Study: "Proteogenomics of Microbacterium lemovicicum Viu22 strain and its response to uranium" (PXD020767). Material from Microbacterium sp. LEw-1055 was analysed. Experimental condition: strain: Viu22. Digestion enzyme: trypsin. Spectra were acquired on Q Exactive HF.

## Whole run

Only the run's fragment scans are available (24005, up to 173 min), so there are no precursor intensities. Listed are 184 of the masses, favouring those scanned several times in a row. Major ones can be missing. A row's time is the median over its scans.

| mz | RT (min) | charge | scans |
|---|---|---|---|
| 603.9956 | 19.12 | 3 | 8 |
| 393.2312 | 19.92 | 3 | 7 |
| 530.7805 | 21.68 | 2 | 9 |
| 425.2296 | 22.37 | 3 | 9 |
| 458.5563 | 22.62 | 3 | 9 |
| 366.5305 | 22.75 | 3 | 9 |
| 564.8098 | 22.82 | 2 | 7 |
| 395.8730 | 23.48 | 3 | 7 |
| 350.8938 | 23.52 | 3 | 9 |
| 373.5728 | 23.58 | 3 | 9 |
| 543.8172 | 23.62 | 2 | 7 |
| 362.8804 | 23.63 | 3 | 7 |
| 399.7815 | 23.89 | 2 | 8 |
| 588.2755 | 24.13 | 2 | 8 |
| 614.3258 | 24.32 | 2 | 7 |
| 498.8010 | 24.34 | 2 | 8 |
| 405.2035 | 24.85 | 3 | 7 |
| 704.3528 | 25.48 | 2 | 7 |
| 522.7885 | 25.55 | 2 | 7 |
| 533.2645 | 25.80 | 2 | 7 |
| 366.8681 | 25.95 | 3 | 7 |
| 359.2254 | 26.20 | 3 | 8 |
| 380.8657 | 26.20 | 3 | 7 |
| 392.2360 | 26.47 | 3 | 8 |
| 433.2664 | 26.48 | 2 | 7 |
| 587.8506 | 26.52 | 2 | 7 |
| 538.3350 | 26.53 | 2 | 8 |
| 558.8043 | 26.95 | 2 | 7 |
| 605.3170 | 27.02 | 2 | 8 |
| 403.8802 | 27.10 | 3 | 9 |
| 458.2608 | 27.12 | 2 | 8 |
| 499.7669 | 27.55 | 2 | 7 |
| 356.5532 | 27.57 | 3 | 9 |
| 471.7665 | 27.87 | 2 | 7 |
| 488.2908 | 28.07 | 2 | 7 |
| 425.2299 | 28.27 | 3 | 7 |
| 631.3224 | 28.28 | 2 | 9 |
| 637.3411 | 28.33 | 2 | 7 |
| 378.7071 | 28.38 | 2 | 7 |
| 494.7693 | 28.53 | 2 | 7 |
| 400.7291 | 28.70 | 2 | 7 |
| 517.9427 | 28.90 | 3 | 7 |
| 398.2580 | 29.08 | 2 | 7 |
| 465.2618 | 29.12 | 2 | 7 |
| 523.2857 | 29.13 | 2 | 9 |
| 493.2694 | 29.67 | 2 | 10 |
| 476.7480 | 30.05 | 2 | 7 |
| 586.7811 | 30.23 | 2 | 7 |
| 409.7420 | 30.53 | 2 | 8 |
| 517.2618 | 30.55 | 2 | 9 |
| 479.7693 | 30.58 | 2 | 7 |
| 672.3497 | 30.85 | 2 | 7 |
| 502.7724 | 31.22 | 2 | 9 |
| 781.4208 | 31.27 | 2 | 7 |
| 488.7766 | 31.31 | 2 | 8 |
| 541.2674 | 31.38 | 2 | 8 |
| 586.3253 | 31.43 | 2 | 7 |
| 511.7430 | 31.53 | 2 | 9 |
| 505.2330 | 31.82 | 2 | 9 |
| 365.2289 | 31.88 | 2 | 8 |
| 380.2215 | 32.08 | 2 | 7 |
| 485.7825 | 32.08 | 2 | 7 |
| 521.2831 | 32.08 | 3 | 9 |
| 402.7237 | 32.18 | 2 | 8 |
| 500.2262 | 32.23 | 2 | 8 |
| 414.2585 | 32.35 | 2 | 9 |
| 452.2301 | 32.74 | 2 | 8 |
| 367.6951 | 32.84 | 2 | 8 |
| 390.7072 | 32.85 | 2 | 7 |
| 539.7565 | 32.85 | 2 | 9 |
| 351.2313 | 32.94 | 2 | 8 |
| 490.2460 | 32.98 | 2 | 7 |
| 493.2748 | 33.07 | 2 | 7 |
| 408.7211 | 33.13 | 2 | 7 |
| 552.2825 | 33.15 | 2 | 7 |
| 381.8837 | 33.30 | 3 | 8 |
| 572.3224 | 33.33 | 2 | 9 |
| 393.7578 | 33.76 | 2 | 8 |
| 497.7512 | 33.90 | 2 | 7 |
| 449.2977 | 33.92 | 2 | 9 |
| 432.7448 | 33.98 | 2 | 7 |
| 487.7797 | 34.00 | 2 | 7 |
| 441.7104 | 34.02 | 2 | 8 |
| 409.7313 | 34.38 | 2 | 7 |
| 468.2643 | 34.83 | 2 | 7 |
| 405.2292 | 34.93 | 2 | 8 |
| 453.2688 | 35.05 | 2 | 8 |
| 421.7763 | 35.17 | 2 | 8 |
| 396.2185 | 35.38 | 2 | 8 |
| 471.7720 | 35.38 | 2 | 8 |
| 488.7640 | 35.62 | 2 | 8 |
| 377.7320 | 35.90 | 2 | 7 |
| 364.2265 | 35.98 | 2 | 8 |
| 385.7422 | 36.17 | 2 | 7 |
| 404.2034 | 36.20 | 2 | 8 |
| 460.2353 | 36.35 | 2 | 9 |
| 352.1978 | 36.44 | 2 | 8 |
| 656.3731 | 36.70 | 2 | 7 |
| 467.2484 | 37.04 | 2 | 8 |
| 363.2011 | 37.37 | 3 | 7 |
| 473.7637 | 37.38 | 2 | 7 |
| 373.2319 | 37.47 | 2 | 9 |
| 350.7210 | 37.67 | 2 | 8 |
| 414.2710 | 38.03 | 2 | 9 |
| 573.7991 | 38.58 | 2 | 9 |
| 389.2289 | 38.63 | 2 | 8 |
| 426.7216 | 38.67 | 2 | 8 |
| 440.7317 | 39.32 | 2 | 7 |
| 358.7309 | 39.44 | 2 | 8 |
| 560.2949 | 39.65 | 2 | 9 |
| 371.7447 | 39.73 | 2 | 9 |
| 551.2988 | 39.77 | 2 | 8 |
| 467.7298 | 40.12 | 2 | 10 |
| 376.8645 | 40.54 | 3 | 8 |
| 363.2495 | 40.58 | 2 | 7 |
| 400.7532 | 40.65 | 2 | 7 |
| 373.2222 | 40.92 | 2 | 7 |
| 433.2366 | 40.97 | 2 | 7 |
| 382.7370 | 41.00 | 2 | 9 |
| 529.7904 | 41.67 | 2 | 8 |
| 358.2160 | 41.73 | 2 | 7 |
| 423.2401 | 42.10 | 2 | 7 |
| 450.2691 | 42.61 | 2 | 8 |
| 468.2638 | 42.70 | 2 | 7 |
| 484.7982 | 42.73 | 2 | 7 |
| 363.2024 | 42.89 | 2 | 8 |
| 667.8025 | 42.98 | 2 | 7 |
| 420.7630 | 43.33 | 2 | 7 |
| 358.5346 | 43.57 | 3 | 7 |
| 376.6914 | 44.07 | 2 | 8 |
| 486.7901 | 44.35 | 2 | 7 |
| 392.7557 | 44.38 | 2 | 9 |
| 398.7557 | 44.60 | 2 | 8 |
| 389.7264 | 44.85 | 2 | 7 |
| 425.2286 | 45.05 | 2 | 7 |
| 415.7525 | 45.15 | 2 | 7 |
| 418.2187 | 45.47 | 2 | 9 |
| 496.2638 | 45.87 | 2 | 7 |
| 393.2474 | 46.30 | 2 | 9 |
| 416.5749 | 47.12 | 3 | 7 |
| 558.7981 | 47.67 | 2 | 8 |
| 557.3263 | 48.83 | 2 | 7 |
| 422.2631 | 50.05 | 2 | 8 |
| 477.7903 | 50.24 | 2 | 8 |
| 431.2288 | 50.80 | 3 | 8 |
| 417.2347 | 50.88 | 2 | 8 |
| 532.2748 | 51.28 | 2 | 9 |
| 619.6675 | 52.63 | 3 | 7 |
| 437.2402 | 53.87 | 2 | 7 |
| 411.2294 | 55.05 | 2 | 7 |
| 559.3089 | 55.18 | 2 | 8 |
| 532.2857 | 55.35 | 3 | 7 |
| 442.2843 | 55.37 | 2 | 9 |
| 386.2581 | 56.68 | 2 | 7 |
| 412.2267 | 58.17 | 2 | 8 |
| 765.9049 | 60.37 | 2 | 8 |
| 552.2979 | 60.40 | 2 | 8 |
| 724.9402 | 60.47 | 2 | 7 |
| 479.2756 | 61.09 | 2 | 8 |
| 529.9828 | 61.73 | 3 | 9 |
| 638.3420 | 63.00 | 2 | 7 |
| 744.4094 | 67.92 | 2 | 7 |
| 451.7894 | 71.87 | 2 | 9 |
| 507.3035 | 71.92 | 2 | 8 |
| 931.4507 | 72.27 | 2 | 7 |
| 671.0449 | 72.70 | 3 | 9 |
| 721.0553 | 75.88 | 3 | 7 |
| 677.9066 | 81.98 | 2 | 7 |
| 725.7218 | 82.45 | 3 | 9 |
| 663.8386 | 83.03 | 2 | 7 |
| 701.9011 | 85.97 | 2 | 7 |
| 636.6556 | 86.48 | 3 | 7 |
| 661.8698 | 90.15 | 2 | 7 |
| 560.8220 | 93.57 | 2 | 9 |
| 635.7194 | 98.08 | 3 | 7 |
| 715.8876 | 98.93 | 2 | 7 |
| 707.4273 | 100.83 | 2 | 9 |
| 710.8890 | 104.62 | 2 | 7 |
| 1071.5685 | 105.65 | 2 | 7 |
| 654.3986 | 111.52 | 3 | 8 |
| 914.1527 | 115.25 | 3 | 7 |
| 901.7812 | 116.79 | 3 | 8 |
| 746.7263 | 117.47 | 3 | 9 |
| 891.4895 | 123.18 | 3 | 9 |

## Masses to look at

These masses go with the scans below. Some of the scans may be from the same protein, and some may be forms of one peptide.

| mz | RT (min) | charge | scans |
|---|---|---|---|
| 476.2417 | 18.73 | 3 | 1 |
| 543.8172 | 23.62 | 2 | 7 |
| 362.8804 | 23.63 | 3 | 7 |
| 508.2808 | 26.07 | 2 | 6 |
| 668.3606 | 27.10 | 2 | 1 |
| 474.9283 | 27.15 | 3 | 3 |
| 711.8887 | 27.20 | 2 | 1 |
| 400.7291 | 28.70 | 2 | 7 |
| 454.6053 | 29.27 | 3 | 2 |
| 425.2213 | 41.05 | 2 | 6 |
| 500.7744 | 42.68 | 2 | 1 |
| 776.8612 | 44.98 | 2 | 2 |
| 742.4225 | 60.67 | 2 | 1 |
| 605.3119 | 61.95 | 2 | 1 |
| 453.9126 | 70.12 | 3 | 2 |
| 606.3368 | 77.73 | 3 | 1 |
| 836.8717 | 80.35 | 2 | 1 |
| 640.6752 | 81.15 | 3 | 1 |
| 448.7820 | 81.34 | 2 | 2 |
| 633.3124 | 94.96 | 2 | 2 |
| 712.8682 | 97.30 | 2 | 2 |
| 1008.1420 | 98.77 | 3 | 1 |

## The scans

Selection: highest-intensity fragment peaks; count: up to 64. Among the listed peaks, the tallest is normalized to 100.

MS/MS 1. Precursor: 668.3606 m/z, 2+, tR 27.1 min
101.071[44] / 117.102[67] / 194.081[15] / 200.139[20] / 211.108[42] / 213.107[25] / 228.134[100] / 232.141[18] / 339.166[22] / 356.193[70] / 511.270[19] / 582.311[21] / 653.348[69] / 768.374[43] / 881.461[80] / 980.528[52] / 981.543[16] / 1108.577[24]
Assignment: VQQVLDAAAAHGR
Probability: 99%
Next best: none close
Assignments: 101.071 Q immonium, 200.139 a2, 211.108 b2-NH3, 228.134 b2, 232.141 y2, 339.166 b3-NH3, 356.193 b3, 511.270 y5, 582.311 y6, 653.348 y7, 768.374 y8, 881.461 y9, 980.528 y10, 1108.577 y11

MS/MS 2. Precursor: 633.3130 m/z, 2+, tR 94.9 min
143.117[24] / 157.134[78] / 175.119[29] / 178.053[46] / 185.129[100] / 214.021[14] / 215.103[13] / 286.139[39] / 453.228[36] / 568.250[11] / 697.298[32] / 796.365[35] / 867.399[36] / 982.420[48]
Assignment: LAVDAVEDMFR
Probability: 99%
Next best: none close
Protein: HTH OST-type domain-containing protein (MTE01_09140, A0A4Y3QJ94, Microbacterium testaceum)
Assignments: 157.134 a2, 175.119 y1, 185.129 b2, 215.103 internal VD, 286.139 internal AVD, 453.228 y3, 568.250 y4, 697.298 y5, 796.365 y6, 867.399 y7, 982.420 y8

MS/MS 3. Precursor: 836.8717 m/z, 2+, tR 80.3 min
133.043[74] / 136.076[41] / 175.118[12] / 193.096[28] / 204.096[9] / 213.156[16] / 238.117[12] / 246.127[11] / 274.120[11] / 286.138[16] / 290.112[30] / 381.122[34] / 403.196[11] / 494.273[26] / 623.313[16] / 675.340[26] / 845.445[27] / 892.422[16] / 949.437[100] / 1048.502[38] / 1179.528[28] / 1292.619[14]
Assignment: GYC(+57.02)LMVGGPDEAFTR
Probability: 90%
Next best: none close
Assignments: 133.043 C(cam) immonium, 136.076 Y immonium, 175.118 y1, 193.096 a2, 246.127 internal C(+57.02)L-CO, 274.120 internal C(+57.02)L, 381.122 b3, 494.273 y4, 623.313 y5, 892.422 y8, 949.437 y9, 1048.502 y10, 1179.528 y11, 1292.619 y12

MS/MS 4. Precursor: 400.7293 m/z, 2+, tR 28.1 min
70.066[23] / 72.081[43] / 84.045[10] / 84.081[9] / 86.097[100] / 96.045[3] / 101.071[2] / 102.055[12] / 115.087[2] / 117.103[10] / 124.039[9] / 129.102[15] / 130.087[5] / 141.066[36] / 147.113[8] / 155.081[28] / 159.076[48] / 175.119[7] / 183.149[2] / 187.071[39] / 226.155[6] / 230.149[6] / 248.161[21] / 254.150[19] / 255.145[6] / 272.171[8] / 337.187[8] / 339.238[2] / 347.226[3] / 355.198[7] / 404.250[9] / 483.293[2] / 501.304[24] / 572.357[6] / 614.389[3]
Assignment: GELPGVTK
Probability: 99%
Next best: none close
Protein: Small ribosomal subunit protein uS14 (rpsN, A0A147F112, Microbacterium testaceum)
Assignments: 70.066 P immonium, 72.081 V immonium, 84.045 E-H2O immonium, 84.081 K-NH3 immonium, 86.097 L/I immonium, 102.055 E immonium, 129.102 y1-H2O, 130.087 y1-NH3, 147.113 y1, 155.081 internal PG, 159.076 a2, 187.071 b2, 230.149 y2-H2O, 248.161 y2, 254.150 internal PGV, 347.226 y3, 355.198 internal PGVT, 404.250 y4, 483.293 y5-H2O, 501.304 y5, 614.389 y6

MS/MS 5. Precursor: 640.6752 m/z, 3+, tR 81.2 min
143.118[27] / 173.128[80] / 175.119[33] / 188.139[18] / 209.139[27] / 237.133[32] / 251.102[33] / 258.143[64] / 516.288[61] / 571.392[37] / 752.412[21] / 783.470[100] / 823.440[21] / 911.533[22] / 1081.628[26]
Assignment: DYVHVADIALAHVAAAQR
Probability: 60%
Next best: none close
Assignments: 175.119 y1, 251.102 a2, 516.288 y5, 752.412 y7, 823.440 y8
Probable co-eluting peptide: SIGIQPDALVLR, charge 2, m/z 641.38; its peaks: 258.143 b3, 571.392 y5, 783.470 y7, 911.533 y8

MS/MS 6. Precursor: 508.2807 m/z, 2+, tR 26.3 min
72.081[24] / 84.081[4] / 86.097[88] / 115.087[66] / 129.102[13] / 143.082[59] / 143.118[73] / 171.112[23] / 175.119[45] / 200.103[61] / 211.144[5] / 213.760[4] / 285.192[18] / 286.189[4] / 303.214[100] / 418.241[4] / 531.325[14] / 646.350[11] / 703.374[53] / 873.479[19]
Assignment: AAGLGDLDKR
Probability: 99%
Next best: none close
Assignments: 84.081 K-NH3 immonium, 86.097 L/I immonium, 115.087 a2, 143.082 b2, 143.118 internal GL-CO, 171.112 internal GL, 175.119 y1, 200.103 b3, 286.189 y2-NH3, 303.214 y2, 418.241 y3, 531.325 y4, 646.350 y5, 703.374 y6, 873.479 y8

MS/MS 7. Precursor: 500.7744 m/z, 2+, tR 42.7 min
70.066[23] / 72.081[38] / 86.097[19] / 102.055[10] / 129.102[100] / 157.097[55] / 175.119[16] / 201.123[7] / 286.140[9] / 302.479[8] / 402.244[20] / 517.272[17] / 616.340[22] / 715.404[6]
Assignment: GVEVVDVAGR
Probability: 99%
Next best: none close
Assignments: 72.081 V immonium, 102.055 E immonium, 129.102 a2, 157.097 b2, 175.119 y1, 286.140 b3, 402.244 y4, 517.272 y5, 616.340 y6, 715.404 y7

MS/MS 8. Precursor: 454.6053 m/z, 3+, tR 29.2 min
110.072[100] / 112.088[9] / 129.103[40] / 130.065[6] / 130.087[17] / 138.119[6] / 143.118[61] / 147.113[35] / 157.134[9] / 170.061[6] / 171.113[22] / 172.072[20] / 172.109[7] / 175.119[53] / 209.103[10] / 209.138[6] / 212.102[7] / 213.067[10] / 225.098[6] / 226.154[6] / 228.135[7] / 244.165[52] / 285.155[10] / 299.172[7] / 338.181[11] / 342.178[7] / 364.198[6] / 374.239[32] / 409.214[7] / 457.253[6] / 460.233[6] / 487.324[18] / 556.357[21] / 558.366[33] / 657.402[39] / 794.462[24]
Assignment: IGINGLHTGPVKR
Probability: 90%
Next best: none close
Assignments: 110.072 H immonium, 112.088 R-NH3 immonium, 143.118 a2, 171.113 b2, 172.072 internal NG, 175.119 y1, 228.135 internal IN, 285.155 internal GIN, 342.178 internal GING, 556.357 y5, 657.402 y6, 794.462 y7

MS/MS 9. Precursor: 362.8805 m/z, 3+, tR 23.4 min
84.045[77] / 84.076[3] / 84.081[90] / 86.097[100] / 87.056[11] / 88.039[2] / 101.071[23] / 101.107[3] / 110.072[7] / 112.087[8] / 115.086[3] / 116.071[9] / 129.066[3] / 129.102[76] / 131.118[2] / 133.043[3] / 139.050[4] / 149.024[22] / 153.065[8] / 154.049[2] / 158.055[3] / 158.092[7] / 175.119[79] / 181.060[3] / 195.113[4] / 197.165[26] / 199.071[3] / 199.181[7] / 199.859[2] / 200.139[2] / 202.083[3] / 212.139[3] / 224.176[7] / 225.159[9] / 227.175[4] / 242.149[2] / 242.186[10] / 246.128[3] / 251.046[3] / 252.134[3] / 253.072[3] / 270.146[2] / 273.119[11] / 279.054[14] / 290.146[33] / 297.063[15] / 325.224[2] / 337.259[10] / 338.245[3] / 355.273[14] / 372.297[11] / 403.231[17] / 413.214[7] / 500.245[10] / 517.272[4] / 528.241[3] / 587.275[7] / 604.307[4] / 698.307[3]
Assignment: KLLQSNLDR
Probability: 99%
Next best: none close
Assignments: 84.045 Q-NH3 immonium, 84.081 K-NH3 immonium, 86.097 L/I immonium, 87.056 N immonium, 88.039 D immonium, 101.071 Q immonium, 101.107 a1, 112.087 R-NH3 immonium, 158.092 y1-NH3, 175.119 y1, 199.181 internal LL-CO, 202.083 internal SN, 224.176 b2-H2O, 225.159 b2-NH3, 227.175 internal LL, 242.149 internal LQ, 242.186 b2, 273.119 y2-NH3, 290.146 y2, 337.259 b3-H2O, 338.245 b3-NH3, 355.273 b3, 403.231 y3, 500.245 y4-NH3, 517.272 y4, 587.275 y5-NH3, 604.307 y5

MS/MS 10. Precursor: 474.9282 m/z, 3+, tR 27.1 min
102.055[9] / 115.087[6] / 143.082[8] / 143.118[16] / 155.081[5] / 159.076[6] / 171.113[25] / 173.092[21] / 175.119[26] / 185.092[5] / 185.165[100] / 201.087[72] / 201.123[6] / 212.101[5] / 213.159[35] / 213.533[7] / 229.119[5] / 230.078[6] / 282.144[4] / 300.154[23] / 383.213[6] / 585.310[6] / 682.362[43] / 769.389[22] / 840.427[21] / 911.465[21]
Assignment: LVAEVAASPTTHAR
Probability: 99%
Next best: none close
Assignments: 102.055 E immonium, 115.087 internal AA-CO, 143.082 internal AA, 143.118 internal VA-CO, 159.076 internal AS, 171.113 internal VA, 173.092 internal AE-CO, 175.119 y1, 185.092 internal SP, 185.165 a2, 201.087 internal AE, 201.123 internal EV-CO, 213.159 b2, 229.119 internal EV, 282.144 internal VAE-H2O, 300.154 internal VAE, 383.213 y3, 585.310 y5, 682.362 y6, 769.389 y7, 840.427 y8, 911.465 y9

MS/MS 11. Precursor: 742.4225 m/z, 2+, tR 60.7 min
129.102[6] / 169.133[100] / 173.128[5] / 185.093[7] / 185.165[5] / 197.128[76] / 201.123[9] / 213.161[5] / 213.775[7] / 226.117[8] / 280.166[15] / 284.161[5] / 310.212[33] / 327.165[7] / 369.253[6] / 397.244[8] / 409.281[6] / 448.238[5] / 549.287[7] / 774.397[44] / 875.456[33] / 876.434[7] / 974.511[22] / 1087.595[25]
Assignment: LSPVLVTPQTSVDK
Probability: 99%
Next best: none close
Protein: Beta sliding clamp (DC432_04050, A0A2T7WUE1, Microbacterium testaceum)
Assignments: 129.102 y1-H2O, 173.128 a2, 201.123 b2, 280.166 b3-H2O, 284.161 internal SPV, 310.212 internal PVL, 327.165 internal TPQ, 397.244 b4, 409.281 internal PVLV, 448.238 y4, 549.287 y5, 774.397 y7, 974.511 y9, 1087.595 y10

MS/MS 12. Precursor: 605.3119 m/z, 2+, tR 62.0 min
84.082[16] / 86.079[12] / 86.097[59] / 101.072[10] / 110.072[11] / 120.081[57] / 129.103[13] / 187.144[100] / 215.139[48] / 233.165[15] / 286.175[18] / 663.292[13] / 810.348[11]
Assignment: TLALFGSDEQK via the M+1 peak
Probability: 85%
Next best: none close
Assignments: 84.082 K-NH3 immonium, 86.097 L/I immonium, 101.072 Q immonium, 120.081 F immonium, 129.103 y1-H2O, 187.144 a2, 215.139 b2, 286.175 b3, 663.292 y6, 810.348 y7

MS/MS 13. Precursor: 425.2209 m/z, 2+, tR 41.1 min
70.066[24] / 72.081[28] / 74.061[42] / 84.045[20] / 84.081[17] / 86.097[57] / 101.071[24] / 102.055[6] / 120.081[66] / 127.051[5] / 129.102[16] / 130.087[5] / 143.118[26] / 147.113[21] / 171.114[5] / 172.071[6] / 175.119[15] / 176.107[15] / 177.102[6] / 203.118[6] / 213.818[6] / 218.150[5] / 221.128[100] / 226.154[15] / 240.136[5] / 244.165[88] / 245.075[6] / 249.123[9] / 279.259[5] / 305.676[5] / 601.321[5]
Assignment: TFEDLPK
Probability: 90%
Next best: none close
Assignments: 70.066 P immonium, 74.061 a1, 84.045 E-H2O immonium, 84.081 K-NH3 immonium, 86.097 L/I immonium, 102.055 E immonium, 120.081 F immonium, 129.102 y1-H2O, 130.087 y1-NH3, 147.113 y1, 221.128 a2, 226.154 y2-H2O, 244.165 y2, 245.075 internal ED, 249.123 b2, 601.321 y5

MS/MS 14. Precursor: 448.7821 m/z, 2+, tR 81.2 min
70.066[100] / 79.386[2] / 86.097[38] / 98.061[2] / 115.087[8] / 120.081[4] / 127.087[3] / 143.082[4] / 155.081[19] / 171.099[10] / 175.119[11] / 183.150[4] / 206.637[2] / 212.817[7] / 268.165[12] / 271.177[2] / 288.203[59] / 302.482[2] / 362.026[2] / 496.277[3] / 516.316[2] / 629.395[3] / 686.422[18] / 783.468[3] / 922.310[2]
Assignment: LPGLLDLR
Probability: 99%
Next best: none close
Assignments: 70.066 P immonium, 86.097 L/I immonium, 127.087 internal PG-CO, 155.081 internal PG, 175.119 y1, 183.150 a2, 268.165 b3, 271.177 y2-NH3, 288.203 y2, 496.277 internal PGLLD, 516.316 y4, 629.395 y5, 686.422 y6, 783.468 y7

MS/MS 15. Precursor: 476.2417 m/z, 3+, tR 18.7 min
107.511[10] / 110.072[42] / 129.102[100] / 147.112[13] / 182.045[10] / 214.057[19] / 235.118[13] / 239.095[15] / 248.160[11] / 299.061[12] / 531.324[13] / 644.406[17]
Assignment: DM(+15.99)AHRGELPGVTK
Probability: 60%
Next best: none close
Protein: Small ribosomal subunit protein uS14 (rpsN, A0A147F112, Microbacterium testaceum), if the peptide is right
Assignments: 110.072 H immonium, 129.102 y1-H2O, 147.112 y1, 248.160 y2

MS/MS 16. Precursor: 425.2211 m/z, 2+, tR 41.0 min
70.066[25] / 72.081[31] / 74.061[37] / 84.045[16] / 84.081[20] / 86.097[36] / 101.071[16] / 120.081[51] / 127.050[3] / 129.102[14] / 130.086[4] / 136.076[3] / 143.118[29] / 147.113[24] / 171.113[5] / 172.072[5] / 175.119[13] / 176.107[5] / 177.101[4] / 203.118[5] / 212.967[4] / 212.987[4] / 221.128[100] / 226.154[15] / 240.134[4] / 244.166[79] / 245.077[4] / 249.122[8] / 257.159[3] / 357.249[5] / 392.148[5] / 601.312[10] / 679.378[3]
Same precursor as scan 13 and at about the same time. Shared peaks include scan 13's b2, y1 and y2.
Assignment: TFEDLPK
Probability: 95%
Next best: none close
Assignments: 70.066 P immonium, 74.061 a1, 84.045 E-H2O immonium, 84.081 K-NH3 immonium, 86.097 L/I immonium, 120.081 F immonium, 129.102 y1-H2O, 130.086 y1-NH3, 147.113 y1, 221.128 a2, 226.154 y2-H2O, 244.166 y2, 245.077 internal ED, 249.122 b2, 357.249 y3, 392.148 internal FED

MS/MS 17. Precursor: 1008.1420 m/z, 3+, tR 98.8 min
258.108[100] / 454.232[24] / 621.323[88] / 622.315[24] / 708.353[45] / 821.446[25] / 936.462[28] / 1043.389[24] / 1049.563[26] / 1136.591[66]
Assignment: AGELTMDQDTHDVTVGDVSIDLSPTEFK via the M+2 peak
Probability: 90%
Next best: none close
Assignments: 258.108 b3, 454.232 b5-H2O, 621.323 y5, 708.353 y6, 821.446 y7, 936.462 y8, 1049.563 y9, 1136.591 y10

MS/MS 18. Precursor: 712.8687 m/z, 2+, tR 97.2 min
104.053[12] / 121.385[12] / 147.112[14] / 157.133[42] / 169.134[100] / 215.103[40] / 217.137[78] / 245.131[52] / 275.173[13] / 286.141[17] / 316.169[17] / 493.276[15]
Assignment: LMALDGVTMAFAGK
Probability: 90%
Next best: none close
Assignments: 104.053 M immonium, 147.112 y1, 217.137 a2, 245.131 b2, 275.173 y3, 286.141 internal LDG, 316.169 b3, 493.276 y5

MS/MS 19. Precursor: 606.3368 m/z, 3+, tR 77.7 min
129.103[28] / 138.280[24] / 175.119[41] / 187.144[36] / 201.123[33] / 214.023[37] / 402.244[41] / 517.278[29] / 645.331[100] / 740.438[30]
Assignment: KGQVIVDFATIQDLNR
Probability: 90%
Next best: none close
Assignments: 175.119 y1, 402.244 y3, 517.278 y4, 645.331 y5, 740.438 b7

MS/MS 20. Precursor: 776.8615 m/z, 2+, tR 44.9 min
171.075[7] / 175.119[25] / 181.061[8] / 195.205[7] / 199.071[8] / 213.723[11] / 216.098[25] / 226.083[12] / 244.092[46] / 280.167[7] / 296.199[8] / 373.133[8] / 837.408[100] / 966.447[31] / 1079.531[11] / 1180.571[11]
Assignment: NEETLEPTTYAER
Probability: 99%
Next best: none close
Assignments: 175.119 y1, 216.098 a2, 226.083 b2-H2O, 244.092 b2, 373.133 b3, 837.408 y7, 966.447 y8, 1079.531 y9, 1180.571 y10

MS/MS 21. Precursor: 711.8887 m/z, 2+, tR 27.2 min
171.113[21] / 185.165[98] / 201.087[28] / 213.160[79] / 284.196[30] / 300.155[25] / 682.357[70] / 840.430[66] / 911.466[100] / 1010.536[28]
The same neutral mass as scan 10, in a different charge state and at about the same time. The peaks in common include scan 10's b2, y6, y8 and y9.
Assignment: LVAEVAASPTTHAR
Probability: 90%
Next best: none close
Assignments: 171.113 internal VA, 185.165 a2, 201.087 internal AE, 213.160 b2, 284.196 b3, 300.155 internal VAE, 682.357 y6, 840.430 y8, 911.466 y9, 1010.536 y10

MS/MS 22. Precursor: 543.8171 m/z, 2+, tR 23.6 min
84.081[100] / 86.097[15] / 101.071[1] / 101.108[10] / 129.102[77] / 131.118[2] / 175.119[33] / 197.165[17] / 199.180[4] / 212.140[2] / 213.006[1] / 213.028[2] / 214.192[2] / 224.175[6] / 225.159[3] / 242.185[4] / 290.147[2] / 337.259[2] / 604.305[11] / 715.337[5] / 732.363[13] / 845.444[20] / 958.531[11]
The same neutral mass as scan 9, in a different charge state and at about the same time. The peaks in common include scan 9's b2, y1, y2 and y5.
Assignment: KLLQSNLDR
Probability: 99%
Next best: none close
Assignments: 84.081 K-NH3 immonium, 86.097 L/I immonium, 101.071 Q immonium, 101.108 a1, 175.119 y1, 214.192 a2, 224.175 b2-H2O, 225.159 b2-NH3, 242.185 b2, 290.147 y2, 337.259 b3-H2O, 604.305 y5, 715.337 y6-NH3, 732.363 y6, 845.444 y7, 958.531 y8

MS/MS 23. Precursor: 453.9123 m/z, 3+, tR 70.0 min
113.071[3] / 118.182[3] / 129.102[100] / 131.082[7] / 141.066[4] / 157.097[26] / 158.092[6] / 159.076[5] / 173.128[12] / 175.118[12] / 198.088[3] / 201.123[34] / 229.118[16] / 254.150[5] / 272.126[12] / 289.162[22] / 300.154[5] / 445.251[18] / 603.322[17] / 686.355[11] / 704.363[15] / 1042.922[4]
Assignment: GVDLASITGTGVGGR
Probability: 99%
Next best: none close
Assignments: 129.102 a2, 131.082 internal AS-CO, 141.066 internal AS-H2O, 157.097 b2, 158.092 y1-NH3, 159.076 internal AS, 173.128 internal SI-CO, 175.118 y1, 201.123 internal SI, 229.118 internal DL, 272.126 b3, 289.162 y3, 300.154 internal DLA, 445.251 y5, 603.322 y7, 686.355 y8-H2O, 704.363 y8

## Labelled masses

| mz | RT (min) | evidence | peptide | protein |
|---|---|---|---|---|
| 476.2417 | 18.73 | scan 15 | DM(+15.99)AHRGELPGVTK (uncertain) | rpsN, if the peptide is right |
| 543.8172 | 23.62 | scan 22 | KLLQSNLDR | - |
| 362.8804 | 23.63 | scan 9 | KLLQSNLDR | - |
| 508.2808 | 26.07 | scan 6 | AAGLGDLDKR | - |
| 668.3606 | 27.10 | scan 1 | VQQVLDAAAAHGR | - |
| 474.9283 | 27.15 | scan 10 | LVAEVAASPTTHAR | - |
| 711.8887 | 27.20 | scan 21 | LVAEVAASPTTHAR | - |
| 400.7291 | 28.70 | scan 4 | GELPGVTK | rpsN |
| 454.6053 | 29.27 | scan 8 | IGINGLHTGPVKR | - |
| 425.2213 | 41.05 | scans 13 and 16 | TFEDLPK | - |
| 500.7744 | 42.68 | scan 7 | GVEVVDVAGR | - |
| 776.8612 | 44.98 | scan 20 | NEETLEPTTYAER | - |
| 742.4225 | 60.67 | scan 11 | LSPVLVTPQTSVDK | Beta sliding clamp (A0A2T7WUE1) |
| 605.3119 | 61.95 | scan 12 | TLALFGSDEQK via the M+1 peak | - |
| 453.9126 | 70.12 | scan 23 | GVDLASITGTGVGGR | - |
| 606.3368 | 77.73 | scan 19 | KGQVIVDFATIQDLNR | - |
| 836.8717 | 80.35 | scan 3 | GYC(+57.02)LMVGGPDEAFTR | - |
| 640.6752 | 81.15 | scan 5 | DYVHVADIALAHVAAAQR (uncertain) | - |
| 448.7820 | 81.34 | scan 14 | LPGLLDLR | - |
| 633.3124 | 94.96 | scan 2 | LAVDAVEDMFR | HTH OST-type domain-containing protein (A0A4Y3QJ94) |
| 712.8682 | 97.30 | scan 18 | LMALDGVTMAFAGK | - |
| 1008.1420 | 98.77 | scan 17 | AGELTMDQDTHDVTVGDVSIDLSPTEFK via the M+2 peak | - |